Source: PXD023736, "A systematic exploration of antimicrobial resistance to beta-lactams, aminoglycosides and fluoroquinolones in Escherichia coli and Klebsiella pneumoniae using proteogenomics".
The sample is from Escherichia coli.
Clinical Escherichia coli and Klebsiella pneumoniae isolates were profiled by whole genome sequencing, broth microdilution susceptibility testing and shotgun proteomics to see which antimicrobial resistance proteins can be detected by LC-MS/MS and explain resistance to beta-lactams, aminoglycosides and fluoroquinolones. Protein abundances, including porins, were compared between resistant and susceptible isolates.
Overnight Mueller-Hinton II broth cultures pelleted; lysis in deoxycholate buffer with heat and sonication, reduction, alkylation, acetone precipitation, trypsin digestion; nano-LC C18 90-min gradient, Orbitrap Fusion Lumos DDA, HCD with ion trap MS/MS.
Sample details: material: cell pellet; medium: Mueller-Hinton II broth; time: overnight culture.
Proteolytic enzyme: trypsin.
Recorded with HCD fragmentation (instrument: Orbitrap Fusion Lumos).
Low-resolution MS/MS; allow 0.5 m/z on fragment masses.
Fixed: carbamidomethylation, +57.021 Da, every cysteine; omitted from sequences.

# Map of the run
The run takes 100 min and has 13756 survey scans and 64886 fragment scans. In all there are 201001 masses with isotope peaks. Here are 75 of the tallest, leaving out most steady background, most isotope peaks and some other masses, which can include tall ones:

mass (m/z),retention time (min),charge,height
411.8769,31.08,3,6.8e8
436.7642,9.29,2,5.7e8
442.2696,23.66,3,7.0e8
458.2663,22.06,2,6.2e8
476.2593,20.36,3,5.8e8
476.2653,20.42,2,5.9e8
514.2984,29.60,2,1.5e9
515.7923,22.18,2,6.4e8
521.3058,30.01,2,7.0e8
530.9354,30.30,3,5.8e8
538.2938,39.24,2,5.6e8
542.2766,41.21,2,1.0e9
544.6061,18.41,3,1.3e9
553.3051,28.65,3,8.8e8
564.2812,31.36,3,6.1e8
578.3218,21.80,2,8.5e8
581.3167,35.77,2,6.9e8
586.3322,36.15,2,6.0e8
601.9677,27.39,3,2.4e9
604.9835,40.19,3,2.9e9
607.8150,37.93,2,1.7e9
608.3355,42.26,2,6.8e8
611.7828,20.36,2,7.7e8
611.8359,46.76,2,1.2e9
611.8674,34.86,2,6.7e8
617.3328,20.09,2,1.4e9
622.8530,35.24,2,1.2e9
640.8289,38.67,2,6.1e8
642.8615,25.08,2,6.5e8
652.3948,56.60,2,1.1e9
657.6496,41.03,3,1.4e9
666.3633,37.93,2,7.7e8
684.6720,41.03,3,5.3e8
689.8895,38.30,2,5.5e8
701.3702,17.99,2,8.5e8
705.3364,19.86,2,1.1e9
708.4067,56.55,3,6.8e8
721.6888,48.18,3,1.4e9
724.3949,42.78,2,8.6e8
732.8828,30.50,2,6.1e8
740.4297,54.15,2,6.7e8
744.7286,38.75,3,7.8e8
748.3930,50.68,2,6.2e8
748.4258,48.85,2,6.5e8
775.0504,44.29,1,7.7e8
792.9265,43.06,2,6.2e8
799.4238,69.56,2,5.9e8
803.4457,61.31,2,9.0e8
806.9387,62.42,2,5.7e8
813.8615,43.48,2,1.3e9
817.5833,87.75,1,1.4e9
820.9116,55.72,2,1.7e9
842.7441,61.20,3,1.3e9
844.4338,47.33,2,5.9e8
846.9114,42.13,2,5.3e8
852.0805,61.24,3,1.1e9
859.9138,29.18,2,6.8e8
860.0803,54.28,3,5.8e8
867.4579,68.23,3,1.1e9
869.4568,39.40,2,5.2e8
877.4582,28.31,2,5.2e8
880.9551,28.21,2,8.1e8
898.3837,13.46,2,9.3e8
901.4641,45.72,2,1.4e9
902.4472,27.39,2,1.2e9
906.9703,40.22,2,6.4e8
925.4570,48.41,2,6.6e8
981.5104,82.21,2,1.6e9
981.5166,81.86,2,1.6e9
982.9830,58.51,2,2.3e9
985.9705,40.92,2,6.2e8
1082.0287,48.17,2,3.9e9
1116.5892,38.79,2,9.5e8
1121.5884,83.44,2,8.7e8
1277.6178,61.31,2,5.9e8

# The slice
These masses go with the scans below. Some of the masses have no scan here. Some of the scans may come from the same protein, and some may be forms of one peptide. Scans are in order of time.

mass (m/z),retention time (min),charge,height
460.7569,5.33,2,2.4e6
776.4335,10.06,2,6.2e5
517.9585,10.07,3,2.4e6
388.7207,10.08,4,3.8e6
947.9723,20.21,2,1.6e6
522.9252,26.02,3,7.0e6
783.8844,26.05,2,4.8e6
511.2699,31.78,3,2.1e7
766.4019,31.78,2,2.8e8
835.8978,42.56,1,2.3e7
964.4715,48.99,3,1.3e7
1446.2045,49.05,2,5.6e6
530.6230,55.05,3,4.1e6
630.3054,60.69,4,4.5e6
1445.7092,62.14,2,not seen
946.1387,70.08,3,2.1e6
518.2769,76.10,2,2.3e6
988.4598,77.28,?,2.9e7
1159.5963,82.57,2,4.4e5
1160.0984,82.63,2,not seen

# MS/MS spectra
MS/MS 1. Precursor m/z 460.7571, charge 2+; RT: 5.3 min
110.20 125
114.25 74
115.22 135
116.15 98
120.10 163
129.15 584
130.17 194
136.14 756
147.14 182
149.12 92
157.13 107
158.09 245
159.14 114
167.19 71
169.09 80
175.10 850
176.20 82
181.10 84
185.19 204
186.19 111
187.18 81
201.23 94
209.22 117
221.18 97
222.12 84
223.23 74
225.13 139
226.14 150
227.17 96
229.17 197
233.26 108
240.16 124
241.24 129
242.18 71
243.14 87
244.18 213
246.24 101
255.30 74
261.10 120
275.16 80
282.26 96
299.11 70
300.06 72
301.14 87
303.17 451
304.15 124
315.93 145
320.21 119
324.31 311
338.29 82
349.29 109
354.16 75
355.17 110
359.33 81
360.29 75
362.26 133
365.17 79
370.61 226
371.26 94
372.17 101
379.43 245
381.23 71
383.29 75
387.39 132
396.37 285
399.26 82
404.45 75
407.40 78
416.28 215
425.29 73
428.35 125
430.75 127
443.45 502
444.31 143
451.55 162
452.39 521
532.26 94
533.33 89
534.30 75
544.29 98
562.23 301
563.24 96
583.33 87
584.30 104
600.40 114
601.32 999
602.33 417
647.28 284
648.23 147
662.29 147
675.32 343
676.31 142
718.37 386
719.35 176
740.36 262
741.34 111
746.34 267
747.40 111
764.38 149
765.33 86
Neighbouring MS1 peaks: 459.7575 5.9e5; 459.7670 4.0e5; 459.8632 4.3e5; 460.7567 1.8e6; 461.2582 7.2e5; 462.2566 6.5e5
Suggested sequence: YRGQGLAR (prob. 0.99)
From: Uncharacterized N-acetyltransferase YhbS (yhbS, P63419)
Interpreted peaks: 175.10: y_1; 246.24: y_2; 416.28: y_4; 544.29: y_5; 601.32: y_6; 320.21: b_2; 562.23: b_5; 675.32: b_6; 746.34: b_7; 157.13: y_1-18; 158.09: y_1-17; 584.30: y_6-17; 740.36: y_7-17; 303.17: b_2-17; 563.24: b_5 isotope; 602.33: y_6 isotope; 676.31: b_6 isotope; 741.34: y_7-17 isotope; 747.40: b_7 isotope

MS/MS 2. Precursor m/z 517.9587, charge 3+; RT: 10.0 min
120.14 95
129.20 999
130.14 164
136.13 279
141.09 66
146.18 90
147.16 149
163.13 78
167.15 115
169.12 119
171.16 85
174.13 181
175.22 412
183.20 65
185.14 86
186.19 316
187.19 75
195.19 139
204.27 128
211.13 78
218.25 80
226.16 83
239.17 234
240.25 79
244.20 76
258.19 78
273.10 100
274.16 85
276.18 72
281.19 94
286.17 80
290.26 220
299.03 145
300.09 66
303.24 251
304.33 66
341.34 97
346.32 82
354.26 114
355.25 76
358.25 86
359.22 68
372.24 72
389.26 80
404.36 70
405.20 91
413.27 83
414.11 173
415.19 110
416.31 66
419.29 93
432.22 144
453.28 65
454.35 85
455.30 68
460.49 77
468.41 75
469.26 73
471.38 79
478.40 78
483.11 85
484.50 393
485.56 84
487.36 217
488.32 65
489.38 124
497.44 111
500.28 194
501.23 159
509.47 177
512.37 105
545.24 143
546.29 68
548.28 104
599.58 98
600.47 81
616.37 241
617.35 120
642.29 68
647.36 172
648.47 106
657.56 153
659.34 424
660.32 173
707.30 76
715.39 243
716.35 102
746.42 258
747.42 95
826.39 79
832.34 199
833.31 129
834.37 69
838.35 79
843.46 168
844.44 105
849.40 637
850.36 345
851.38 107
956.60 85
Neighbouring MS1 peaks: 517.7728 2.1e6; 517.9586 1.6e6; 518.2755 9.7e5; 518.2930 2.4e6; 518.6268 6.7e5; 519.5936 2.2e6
Suggested sequence: THDNKLQVEAIKR (prob. 0.99)
From: Aspartate carbamoyltransferase regulatory chain (pyrI, P0A7F5)
Interpreted peaks: 175.22: y_1; 303.24: y_2; 487.36: y_4; 244.20: y_4^2+; 616.37: y_5; 715.39: y_6; 358.25: y_6^2+; 843.46: y_7; 956.60: y_8; 657.56: y_11^2+; 484.50: y_12^3+; 239.17: b_2; 120.14: b_2^2+; 419.29: b_7^2+; 286.17: y_2-17; 211.13: a_2; 488.32: y_4 isotope; 617.35: y_5 isotope; 716.35: y_6 isotope; 844.44: y_7 isotope

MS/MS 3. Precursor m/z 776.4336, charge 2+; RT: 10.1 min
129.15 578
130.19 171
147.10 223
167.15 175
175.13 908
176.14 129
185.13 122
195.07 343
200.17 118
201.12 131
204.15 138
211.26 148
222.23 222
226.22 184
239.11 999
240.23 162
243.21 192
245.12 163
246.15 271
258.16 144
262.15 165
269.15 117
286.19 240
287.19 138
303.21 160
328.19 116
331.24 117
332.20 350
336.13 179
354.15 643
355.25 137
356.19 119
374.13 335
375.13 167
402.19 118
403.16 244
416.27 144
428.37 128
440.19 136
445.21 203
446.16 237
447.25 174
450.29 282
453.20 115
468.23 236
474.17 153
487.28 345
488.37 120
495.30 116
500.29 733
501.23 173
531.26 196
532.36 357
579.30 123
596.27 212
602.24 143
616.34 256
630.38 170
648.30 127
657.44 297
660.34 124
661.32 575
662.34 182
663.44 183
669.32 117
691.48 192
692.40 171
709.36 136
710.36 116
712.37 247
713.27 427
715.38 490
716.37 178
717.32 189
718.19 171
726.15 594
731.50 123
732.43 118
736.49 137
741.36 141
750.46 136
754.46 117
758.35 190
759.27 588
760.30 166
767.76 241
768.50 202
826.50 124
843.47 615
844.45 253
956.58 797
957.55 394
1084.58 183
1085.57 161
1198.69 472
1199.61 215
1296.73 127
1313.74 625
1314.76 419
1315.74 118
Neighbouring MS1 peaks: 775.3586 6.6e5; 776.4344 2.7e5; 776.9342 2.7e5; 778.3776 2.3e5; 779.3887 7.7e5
Same neutral mass as scan 2, in a different charge state and at about the same time. The peaks in common include that scan's y_1, y_2, y_4, y_5, y_6, y_7, y_8 and y_11^2+.
Suggested sequence: THDNKLQVEAIKR (prob. 0.99)
From: Aspartate carbamoyltransferase regulatory chain (pyrI, P0A7F5)
Interpreted peaks: 175.13: y_1; 303.21: y_2; 416.27: y_3; 487.28: y_4; 616.34: y_5; 715.38: y_6; 843.47: y_7; 956.58: y_8; 1084.58: y_9; 1198.69: y_10; 1313.74: y_11; 657.44: y_11^2+; 726.15: y_12^2+; 239.11: b_2; 354.15: b_3; 468.23: b_4; 596.27: b_5; 709.36: b_6; 286.19: y_2-17; 826.50: y_7-17; 1296.73: y_11-17; 336.13: b_3-18; 579.30: b_5-17; 440.19: a_4; 355.25: b_3 isotope; 488.37: y_4 isotope; 716.37: y_6 isotope; 844.45: y_7 isotope; 957.55: y_8 isotope; 1199.61: y_10 isotope; 1314.76: y_11 isotope

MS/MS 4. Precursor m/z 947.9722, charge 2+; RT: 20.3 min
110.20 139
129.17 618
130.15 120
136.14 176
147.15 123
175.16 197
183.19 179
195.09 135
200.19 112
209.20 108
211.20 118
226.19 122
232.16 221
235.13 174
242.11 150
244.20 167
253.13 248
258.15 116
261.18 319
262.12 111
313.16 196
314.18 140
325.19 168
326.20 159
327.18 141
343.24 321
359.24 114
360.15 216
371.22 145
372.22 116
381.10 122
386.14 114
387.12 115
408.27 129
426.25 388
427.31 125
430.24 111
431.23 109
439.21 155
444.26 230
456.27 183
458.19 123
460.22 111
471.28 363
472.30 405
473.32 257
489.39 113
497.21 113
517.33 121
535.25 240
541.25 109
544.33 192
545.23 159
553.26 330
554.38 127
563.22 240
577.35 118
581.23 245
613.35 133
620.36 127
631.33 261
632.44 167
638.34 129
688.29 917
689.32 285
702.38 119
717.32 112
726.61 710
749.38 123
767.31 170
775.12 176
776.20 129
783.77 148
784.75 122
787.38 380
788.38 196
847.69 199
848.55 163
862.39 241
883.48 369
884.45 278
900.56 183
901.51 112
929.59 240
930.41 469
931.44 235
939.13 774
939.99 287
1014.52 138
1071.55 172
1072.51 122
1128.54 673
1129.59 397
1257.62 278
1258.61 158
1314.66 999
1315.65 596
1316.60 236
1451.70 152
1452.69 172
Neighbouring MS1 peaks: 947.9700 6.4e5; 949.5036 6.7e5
Suggested sequence: EAKDHGEGGNLVGSALQGR (prob. 0.99)
From: Orotate phosphoribosyltransferase (pyrE, Q8XD99)
Interpreted peaks: 175.16: y_1; 232.16: y_2; 360.15: y_3; 544.33: y_5; 631.33: y_6; 688.29: y_7; 787.38: y_8; 900.56: y_9; 1014.52: y_10; 1071.55: y_11; 1128.54: y_12; 1257.62: y_13; 1314.66: y_14; 1451.70: y_15; 726.61: y_15^2+; 444.26: b_4; 581.23: b_5; 638.34: b_6; 767.31: b_7; 456.27: y_4-17; 613.35: y_6-18; 426.25: b_4-18; 563.22: b_5-18; 749.38: b_7-18; 553.26: a_5; 883.48: y_18^2+ or y_9-17; 939.13: parent-18^2+; 427.31: b_4-18 isotope; 689.32: y_7 isotope; 788.38: y_8 isotope; 901.51: y_9 isotope; 1072.51: y_11 isotope; 1129.59: y_12 isotope; 1258.61: y_13 isotope; 1315.65: y_14 isotope; 1452.69: y_15 isotope

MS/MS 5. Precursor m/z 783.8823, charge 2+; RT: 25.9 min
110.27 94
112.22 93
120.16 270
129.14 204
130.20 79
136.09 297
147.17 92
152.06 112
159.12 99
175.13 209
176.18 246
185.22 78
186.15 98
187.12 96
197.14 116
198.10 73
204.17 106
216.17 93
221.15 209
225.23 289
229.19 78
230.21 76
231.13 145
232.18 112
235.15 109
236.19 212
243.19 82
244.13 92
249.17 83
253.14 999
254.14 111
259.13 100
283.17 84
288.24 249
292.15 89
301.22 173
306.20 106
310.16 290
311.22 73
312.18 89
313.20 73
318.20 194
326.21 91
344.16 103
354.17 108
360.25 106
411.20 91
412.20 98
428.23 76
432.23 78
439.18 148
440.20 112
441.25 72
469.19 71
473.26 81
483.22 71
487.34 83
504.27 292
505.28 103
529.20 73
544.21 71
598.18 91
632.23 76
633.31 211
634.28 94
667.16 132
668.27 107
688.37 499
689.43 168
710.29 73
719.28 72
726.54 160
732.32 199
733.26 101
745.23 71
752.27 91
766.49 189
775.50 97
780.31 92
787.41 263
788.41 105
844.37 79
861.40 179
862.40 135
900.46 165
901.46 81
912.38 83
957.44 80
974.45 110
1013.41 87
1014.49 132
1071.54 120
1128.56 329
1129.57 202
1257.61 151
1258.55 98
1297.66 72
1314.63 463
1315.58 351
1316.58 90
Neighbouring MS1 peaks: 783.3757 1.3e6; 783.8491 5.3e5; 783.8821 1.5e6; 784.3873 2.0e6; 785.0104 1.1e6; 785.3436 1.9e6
Against scan 4, this peptide measures about 328.18 Da lighter. Recurring here: scan 4's y_8, y_9, y_10, y_11, y_12, y_13, y_14 and y_15^2+. Moved by the same mass: that scan's b_5 to 253.14 (b_2 here), b_6 to 310.16 (b_3 here), b_7 to 439.18 (b_4 here).
Suggested sequence: DHGEGGNLVGSALQGR (prob. 0.99)
From: Orotate phosphoribosyltransferase (pyrE, Q8XD99)
Interpreted peaks: 175.13: y_1; 232.18: y_2; 360.25: y_3; 473.26: y_4; 544.21: y_5; 688.37: y_7; 787.41: y_8; 900.46: y_9; 1014.49: y_10; 1071.54: y_11; 1128.56: y_12; 1257.61: y_13; 1314.63: y_14; 726.54: y_15^2+; 253.14: b_2; 310.16: b_3; 439.18: b_4; 667.16: b_7; 780.31: b_8; 1297.66: y_14-17; 235.15: b_2-18; 292.15: b_3-18; 861.40: b_9-18; 411.20: a_4; 689.43: y_7 isotope; 788.41: y_8 isotope; 901.46: y_9 isotope; 1129.57: y_12 isotope; 1258.55: y_13 isotope; 1315.58: y_14 isotope

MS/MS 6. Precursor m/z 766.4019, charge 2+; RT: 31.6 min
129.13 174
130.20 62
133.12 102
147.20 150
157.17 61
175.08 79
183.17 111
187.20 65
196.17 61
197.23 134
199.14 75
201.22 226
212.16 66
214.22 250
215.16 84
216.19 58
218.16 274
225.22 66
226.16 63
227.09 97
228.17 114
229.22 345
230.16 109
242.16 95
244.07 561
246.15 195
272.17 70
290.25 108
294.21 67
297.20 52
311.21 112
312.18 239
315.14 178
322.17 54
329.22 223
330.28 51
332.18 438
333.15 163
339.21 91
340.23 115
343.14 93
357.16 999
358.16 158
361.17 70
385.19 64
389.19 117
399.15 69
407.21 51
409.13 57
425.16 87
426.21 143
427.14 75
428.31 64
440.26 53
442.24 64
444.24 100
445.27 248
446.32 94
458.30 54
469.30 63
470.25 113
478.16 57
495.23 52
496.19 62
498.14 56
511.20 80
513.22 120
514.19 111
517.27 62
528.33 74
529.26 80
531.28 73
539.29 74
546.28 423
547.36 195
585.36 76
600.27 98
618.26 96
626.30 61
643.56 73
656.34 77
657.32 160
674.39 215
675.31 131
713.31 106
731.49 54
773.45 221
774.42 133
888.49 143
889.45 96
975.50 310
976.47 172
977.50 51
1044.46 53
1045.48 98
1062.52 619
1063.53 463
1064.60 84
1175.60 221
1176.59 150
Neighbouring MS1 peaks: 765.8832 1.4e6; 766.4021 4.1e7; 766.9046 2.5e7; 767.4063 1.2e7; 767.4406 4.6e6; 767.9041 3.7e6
Suggested sequence: IDQLSSDVQTLNAK (prob. 0.99)
From: Major outer membrane lipoprotein Lpp (lpp, P69778)
Interpreted peaks: 147.20: y_1; 218.16: y_2; 332.18: y_3; 445.27: y_4; 546.28: y_5; 674.39: y_6; 773.45: y_7; 888.49: y_8; 975.50: y_9; 1062.52: y_10; 1175.60: y_11; 229.22: b_2; 357.16: b_3; 470.25: b_4; 129.13: y_1-18; 315.14: y_3-17; 528.33: y_5-18; 656.34: y_6-18; 657.32: y_6-17; 1044.46: y_10-18; 1045.48: y_10-17; 339.21: b_3-18; 340.23: b_3-17; 539.29: b_5-18; 626.30: b_6-18; 329.22: a_3; 442.24: a_4; 529.26: a_5 or y_5-17; 358.16: b_3 isotope; 446.32: y_4 isotope; 547.36: y_5 isotope; 774.42: y_7 isotope; 889.45: y_8 isotope; 976.47: y_9 isotope; 1063.53: y_10 isotope; 1176.59: y_11 isotope

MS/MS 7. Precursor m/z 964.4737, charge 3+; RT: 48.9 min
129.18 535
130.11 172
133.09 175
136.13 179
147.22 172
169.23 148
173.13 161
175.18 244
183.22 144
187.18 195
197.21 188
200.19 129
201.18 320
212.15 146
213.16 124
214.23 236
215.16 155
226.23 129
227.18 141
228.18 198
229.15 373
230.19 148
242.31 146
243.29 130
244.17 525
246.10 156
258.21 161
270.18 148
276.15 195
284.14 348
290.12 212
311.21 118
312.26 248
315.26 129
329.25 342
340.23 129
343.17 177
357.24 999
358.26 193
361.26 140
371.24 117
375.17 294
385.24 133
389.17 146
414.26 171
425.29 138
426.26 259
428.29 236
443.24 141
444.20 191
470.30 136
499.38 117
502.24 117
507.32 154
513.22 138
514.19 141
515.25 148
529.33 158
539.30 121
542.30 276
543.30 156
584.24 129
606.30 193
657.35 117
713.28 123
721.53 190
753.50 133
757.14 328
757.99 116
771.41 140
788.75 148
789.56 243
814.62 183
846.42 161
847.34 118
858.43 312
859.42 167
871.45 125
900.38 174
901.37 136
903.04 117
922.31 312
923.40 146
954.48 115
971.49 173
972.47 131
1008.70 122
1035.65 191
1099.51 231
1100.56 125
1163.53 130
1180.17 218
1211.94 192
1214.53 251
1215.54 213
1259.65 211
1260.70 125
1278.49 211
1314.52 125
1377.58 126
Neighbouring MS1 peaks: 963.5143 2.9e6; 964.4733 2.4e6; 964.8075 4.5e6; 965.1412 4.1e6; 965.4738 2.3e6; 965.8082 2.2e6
Relative to scan 6, the neutral mass is about 1359.61 Da heavier. The peaks in common include scan 6's b_2, b_3 and b_4.
Suggested sequence: IDQLSSDVQTLN(deam)AKVDQLSNDVNAM(ox)R (prob. 0.95)
From: Major outer membrane lipoprotein Lpp (lpp, P69778)
Interpreted peaks: 175.18: y_1; 507.32: y_4; 606.30: y_5; 922.31: y_8; 1035.65: y_9; 1163.53: y_10; 1278.49: y_11; 1377.58: y_12; 753.50: y_13^2+; 846.42: y_15^2+; 903.04: y_16^2+; 229.15: b_2; 357.24: b_3; 470.30: b_4; 858.43: b_8; 375.17: y_3-18; 539.30: b_5-18; 201.18: a_2; 329.25: a_3; 529.33: a_5; 358.26: b_3 isotope; 859.42: b_8 isotope; 923.40: y_8 isotope

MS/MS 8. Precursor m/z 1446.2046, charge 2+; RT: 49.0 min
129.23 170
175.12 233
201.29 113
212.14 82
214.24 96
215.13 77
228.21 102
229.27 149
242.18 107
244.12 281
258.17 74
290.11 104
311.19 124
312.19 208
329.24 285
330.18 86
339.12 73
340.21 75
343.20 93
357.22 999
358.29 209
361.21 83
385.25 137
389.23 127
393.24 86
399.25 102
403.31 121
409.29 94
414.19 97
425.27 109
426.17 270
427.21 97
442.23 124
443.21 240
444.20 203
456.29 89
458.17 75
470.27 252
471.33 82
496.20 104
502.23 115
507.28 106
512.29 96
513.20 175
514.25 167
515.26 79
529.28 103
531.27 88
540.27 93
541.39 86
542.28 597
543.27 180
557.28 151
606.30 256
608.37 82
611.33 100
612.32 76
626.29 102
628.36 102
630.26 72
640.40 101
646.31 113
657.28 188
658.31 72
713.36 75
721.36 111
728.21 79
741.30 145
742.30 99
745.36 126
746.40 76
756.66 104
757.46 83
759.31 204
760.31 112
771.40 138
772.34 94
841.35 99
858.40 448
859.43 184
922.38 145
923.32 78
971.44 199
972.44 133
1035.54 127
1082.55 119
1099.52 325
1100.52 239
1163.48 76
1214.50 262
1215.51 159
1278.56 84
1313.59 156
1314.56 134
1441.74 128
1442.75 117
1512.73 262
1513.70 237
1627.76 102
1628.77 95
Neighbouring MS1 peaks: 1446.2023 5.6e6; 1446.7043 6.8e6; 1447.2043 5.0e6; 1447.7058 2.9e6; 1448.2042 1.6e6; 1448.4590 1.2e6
Suggested sequence: IDQLSSDVQTLN(deam)AKVDQLSNDVNAM(ox)R (prob. 0.35) or IDQLSSDVQTLNAKVDQLSNDVNAM(ox)R picked at isotope +1 (prob. 0.30) or IDQLSSDVQ(deam)TLNAKVDQLSNDVNAM(ox)R (prob. 0.15)
From: Major outer membrane lipoprotein Lpp (lpp, P69778), if the peptide is right
Interpreted peaks, assuming the first: 175.12: y_1; 393.24: y_3; 507.28: y_4; 606.30: y_5; 721.36: y_6; 922.38: y_8; 1035.54: y_9; 1163.48: y_10; 1278.56: y_11; 357.22: b_3; 470.27: b_4; 557.28: b_5; 759.31: b_7; 858.40: b_8; 339.12: b_3-18; 340.21: b_3-17; 540.27: b_5-17; 626.29: b_6-18; 741.30: b_7-18; 841.35: b_8-17; 329.24: a_3; 442.23: a_4; 529.28: a_5; 358.29: b_3 isotope; 471.33: b_4 isotope; 760.31: b_7 isotope; 859.43: b_8 isotope; 923.32: y_8 isotope

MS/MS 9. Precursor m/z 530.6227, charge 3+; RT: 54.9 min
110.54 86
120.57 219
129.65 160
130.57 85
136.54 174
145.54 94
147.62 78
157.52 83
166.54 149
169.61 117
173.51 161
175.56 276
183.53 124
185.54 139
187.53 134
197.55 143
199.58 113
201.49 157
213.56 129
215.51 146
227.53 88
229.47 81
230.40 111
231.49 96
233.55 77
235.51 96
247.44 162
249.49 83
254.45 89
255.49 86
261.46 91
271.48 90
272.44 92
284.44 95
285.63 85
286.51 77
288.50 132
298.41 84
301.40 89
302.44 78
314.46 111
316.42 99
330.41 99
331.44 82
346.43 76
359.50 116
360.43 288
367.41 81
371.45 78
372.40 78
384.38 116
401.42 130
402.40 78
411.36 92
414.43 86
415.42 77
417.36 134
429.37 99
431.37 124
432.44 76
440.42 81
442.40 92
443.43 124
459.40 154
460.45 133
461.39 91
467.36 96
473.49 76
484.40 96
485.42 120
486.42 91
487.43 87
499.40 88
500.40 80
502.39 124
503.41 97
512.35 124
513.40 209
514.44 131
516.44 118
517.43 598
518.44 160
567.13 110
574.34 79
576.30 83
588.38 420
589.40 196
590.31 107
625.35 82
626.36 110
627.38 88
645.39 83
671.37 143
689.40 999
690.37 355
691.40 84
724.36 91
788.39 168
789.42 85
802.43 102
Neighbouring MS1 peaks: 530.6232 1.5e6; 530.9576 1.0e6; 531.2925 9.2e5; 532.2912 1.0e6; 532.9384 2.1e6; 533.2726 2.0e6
Suggested sequence: VM(ox)LVDDVITAGTAIR (prob. 0.99)
From: Orotate phosphoribosyltransferase (pyrE, Q8XD99)
Interpreted peaks: 359.50: y_3; 517.43: y_5; 588.38: y_6; 360.43: b_3; 459.40: b_4; 574.34: b_5; 788.39: b_7; 689.40: b_6 or y_7; 518.44: y_5 isotope; 589.40: y_6 isotope; 789.42: b_7 isotope

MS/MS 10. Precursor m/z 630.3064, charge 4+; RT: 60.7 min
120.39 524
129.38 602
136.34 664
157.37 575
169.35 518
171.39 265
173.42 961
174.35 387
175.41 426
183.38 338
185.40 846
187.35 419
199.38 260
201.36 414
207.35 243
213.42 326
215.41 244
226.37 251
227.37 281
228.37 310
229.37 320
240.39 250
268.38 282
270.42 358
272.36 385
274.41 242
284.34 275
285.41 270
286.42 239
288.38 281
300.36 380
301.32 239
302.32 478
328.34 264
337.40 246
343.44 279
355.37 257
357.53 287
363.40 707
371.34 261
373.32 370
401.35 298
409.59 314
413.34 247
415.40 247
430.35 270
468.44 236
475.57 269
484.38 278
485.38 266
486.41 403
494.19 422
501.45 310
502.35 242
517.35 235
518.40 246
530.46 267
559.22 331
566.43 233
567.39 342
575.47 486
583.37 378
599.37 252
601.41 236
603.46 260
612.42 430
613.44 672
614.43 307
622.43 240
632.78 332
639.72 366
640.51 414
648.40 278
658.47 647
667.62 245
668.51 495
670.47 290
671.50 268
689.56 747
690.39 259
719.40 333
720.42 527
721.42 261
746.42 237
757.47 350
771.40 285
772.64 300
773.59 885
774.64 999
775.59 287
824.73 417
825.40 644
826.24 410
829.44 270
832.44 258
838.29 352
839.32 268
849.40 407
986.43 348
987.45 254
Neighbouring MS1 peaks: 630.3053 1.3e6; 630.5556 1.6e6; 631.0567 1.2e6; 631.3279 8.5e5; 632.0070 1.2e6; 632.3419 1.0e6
Suggested sequence: LADDALN(deam)GVTGLVEYHEHFNRF (prob. 0.85)
From: Uncharacterized N-acetyltransferase YhbS (yhbS, P63419)
Interpreted peaks: 583.37: y_4; 720.42: y_5; 849.40: y_6; 986.43: y_7; 774.64: y_12^2+; 825.40: y_13^2+; 599.37: b_6; 771.40: b_8; 721.42: y_5 isotope; 987.45: y_7 isotope

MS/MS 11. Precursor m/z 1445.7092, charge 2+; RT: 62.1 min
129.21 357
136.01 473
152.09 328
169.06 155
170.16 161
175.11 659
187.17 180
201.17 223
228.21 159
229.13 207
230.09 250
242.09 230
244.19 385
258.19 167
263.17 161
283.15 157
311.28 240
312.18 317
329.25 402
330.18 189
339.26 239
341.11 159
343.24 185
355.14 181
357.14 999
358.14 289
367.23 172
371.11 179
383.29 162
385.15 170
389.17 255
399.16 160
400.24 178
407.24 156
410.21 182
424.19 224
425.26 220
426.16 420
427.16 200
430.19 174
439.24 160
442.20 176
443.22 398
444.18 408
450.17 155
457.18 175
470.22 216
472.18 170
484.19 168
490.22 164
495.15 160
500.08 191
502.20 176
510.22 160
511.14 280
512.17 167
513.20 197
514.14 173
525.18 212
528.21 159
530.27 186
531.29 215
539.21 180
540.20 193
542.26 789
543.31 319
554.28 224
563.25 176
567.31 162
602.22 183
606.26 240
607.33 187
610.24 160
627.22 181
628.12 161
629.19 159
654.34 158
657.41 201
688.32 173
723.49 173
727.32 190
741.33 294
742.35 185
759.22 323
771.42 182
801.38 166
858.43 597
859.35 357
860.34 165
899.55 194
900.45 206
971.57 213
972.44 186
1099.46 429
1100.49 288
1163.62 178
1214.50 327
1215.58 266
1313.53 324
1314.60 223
Relative to scan 7, this peptide measures about 1.00 Da lighter. The peaks in common include that scan's b_2, b_3, b_4, b_8, y_1, y_5 and y_10.
Suggested sequence: IDQLSSDVQTLNAKVDQLSNDVNAM(ox)R (prob. 0.90)
From: Major outer membrane lipoprotein Lpp (lpp, P69778)
Interpreted peaks: 175.11: y_1; 606.26: y_5; 1163.62: y_10; 229.13: b_2; 357.14: b_3; 470.22: b_4; 759.22: b_7; 858.43: b_8; 490.22: y_4-17; 339.26: b_3-18; 539.21: b_5-18; 540.20: b_5-17; 627.22: b_6-17; 741.33: b_7-18; 201.17: a_2; 329.25: a_3; 442.20: a_4; 358.14: b_3 isotope; 859.35: b_8 isotope

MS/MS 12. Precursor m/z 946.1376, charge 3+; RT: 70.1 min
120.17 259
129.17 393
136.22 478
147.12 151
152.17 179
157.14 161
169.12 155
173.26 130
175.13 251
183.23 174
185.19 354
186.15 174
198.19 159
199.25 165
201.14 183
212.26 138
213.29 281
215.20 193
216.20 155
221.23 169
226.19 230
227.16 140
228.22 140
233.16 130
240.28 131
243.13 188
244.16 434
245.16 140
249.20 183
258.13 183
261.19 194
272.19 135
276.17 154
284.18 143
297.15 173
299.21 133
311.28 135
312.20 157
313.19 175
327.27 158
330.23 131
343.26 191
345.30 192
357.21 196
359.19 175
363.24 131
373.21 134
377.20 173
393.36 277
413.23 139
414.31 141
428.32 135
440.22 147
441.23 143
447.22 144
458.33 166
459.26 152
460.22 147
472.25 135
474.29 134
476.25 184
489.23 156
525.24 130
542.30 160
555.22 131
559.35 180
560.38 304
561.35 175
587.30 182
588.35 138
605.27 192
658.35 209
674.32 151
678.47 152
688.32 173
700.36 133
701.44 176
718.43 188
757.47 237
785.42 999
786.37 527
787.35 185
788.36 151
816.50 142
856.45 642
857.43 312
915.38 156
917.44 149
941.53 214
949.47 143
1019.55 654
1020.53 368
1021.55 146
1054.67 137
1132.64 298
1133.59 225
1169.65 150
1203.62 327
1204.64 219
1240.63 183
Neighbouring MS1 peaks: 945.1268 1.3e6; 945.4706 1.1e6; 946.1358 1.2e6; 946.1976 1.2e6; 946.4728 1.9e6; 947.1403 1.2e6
Suggested sequence: IENTFLSEDQVDQ(deam)LALYAPQATVNR (prob. 0.40) or IENTFLSEDQ(deam)VDQLALYAPQATVNR (prob. 0.35) or IENTFLSEDQVDQLALYAPQATVNR picked at isotope +1 (prob. 0.20)
From: Aspartate carbamoyltransferase regulatory chain (pyrI, P0A7F5)
Interpreted peaks, assuming the first: 175.13: y_1; 489.23: y_4; 560.38: y_5; 688.32: y_6; 785.42: y_7; 856.45: y_8; 1019.55: y_9; 1132.64: y_10; 1203.62: y_11; 1240.63: y_22^2+; 243.13: b_2; 357.21: b_3; 458.33: b_4; 605.27: b_5; 718.43: b_6; 157.14: y_1-18; 272.19: y_2-17; 472.25: y_4-17; 542.30: y_5-18; 440.22: b_4-18; 587.30: b_5-18; 700.36: b_6-18; 917.44: b_8-17; 215.20: a_2; 120.17: imm F; 136.22: imm Y; 786.37: y_7 isotope; 857.43: y_8 isotope; 1020.53: y_9 isotope; 1133.59: y_10 isotope; 1204.64: y_11 isotope

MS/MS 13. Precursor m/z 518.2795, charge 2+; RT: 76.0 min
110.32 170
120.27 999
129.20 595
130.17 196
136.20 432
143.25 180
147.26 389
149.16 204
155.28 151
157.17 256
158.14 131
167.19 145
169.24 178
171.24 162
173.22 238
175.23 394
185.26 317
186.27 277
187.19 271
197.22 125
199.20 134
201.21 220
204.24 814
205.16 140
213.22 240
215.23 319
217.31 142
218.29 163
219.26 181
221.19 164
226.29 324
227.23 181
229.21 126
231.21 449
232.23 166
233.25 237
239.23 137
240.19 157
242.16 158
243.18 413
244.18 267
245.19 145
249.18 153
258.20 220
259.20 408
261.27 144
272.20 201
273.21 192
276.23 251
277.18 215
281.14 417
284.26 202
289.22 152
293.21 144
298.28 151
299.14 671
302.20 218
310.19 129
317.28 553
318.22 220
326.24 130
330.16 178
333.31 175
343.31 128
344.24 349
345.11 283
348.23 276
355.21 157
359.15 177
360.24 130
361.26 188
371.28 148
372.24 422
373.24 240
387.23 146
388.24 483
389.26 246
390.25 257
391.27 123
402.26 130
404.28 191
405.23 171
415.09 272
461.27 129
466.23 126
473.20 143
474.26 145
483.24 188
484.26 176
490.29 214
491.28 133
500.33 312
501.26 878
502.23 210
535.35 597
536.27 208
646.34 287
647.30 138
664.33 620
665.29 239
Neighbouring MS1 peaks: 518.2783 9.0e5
Suggested sequence: (pyro)-QFIEFALGK (prob. 0.99)
From: Orotate phosphoribosyltransferase (pyrE, Q8XD99)
Interpreted peaks: 147.26: y_1; 204.24: y_2; 317.28: y_3; 388.24: y_4; 535.35: y_5; 664.33: y_6; 259.20: b_2; 372.24: b_3; 501.26: b_4; 129.20: y_1-18; 242.16: b_2-17; 355.21: b_3-17; 483.24: b_4-18; 231.21: a_2; 344.24: a_3; 120.27: imm F; 502.23: b_4 isotope; 536.27: y_5 isotope; 665.29: y_6 isotope

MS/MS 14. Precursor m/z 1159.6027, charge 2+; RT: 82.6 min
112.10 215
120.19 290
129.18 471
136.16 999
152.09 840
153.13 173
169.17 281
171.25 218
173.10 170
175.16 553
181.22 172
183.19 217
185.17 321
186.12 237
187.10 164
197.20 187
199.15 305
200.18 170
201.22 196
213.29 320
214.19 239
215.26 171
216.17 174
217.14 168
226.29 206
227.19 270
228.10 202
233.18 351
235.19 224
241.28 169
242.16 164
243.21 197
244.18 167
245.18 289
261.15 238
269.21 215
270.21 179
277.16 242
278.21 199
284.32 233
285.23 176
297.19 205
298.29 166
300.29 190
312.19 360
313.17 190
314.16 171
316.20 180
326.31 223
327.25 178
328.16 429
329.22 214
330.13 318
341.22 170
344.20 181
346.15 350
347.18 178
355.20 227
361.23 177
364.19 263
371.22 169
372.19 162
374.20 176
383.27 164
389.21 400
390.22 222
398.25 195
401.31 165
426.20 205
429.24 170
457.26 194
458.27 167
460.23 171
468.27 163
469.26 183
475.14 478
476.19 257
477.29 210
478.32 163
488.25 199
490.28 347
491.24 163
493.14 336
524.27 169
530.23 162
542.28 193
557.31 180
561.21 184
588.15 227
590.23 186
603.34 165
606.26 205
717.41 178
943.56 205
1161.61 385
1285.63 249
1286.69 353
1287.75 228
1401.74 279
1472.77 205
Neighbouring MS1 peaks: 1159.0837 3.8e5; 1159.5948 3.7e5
Suggested sequence: no reliable match

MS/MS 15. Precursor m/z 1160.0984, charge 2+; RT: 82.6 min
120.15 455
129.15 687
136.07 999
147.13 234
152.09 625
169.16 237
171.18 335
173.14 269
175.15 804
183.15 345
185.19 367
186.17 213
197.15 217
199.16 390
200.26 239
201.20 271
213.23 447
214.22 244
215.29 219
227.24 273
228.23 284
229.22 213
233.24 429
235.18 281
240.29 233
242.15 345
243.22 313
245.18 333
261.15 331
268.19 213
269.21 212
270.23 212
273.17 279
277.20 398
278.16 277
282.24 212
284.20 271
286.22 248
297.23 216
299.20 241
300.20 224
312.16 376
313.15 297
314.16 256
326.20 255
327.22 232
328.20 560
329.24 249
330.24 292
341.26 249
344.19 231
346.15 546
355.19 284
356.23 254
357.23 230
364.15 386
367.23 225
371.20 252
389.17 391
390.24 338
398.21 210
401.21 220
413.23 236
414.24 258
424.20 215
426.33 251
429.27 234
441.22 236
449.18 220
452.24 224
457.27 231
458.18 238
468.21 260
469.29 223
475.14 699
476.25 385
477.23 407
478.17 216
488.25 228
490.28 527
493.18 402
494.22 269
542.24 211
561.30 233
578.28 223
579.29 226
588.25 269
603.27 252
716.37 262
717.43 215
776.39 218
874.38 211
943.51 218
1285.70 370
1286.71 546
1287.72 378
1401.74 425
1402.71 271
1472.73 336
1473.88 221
Suggested sequence: ESM(ox)EIIQAN(deam)GATLAGVLISLDR picked at isotope +1 (prob. 0.85)
From: Orotate phosphoribosyltransferase (pyrE, Q8XD99)
Interpreted peaks: 175.15: y_1; 490.28: y_4; 603.27: y_5; 716.37: y_6; 943.51: y_9; 1285.70: y_13; 364.15: b_3; 493.18: b_4; 273.17: y_2-17; 199.16: b_2-18; 346.15: b_3-18; 475.14: b_4-18; 588.25: b_5-18; 578.28: a_5

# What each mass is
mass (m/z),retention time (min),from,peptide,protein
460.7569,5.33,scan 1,YRGQGLAR,yhbS
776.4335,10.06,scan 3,THDNKLQVEAIKR,pyrI
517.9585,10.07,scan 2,THDNKLQVEAIKR,pyrI
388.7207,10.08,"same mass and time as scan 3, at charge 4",THDNKLQVEAIKR,pyrI
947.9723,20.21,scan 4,EAKDHGEGGNLVGSALQGR,pyrE
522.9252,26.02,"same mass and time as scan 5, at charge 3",DHGEGGNLVGSALQGR,pyrE
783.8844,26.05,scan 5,DHGEGGNLVGSALQGR,pyrE
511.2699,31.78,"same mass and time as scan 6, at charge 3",IDQLSSDVQTLNAK,lpp
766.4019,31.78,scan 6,IDQLSSDVQTLNAK,lpp
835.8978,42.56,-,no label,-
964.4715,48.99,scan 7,IDQLSSDVQTLN(deam)AKVDQLSNDVNAM(ox)R,lpp
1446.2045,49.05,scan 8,IDQLSSDVQTLN(deam)AKVDQLSNDVNAM(ox)R (only a guess),"lpp, if the peptide is right"
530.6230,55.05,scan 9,VM(ox)LVDDVITAGTAIR,pyrE
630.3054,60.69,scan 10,LADDALN(deam)GVTGLVEYHEHFNRF,yhbS
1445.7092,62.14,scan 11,IDQLSSDVQTLNAKVDQLSNDVNAM(ox)R,lpp
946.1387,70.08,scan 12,IENTFLSEDQVDQ(deam)LALYAPQATVNR (modification uncertain),pyrI
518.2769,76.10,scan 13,(pyro)-QFIEFALGK,pyrE
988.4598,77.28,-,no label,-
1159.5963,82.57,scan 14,no label,-
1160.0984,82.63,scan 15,ESM(ox)EIIQAN(deam)GATLAGVLISLDR picked at isotope +1,pyrE

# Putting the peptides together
- Scans 1 and 10: 2 peptides of Uncharacterized N-acetyltransferase YhbS (yhbS, P63419). These scans cover residues 83-90 and 146-167 of its 167 residues.
- Scans 2, 3 and 12: 2 peptides of Aspartate carbamoyltransferase regulatory chain (pyrI, P0A7F5). These scans cover residues 2-14 and 61-85 of its 153 residues.
- Scans 4, 5, 9, 13 and 15: 5 peptides of Orotate phosphoribosyltransferase (pyrE, Q8XD99). These scans cover residues 7-15 and 101-156 of its 213 residues.
- Scans 6, 7 and 11: 2 peptides of Major outer membrane lipoprotein Lpp (lpp, P69778). These scans cover residues 27-52 of its 78 residues. Scan 8 may belong here too.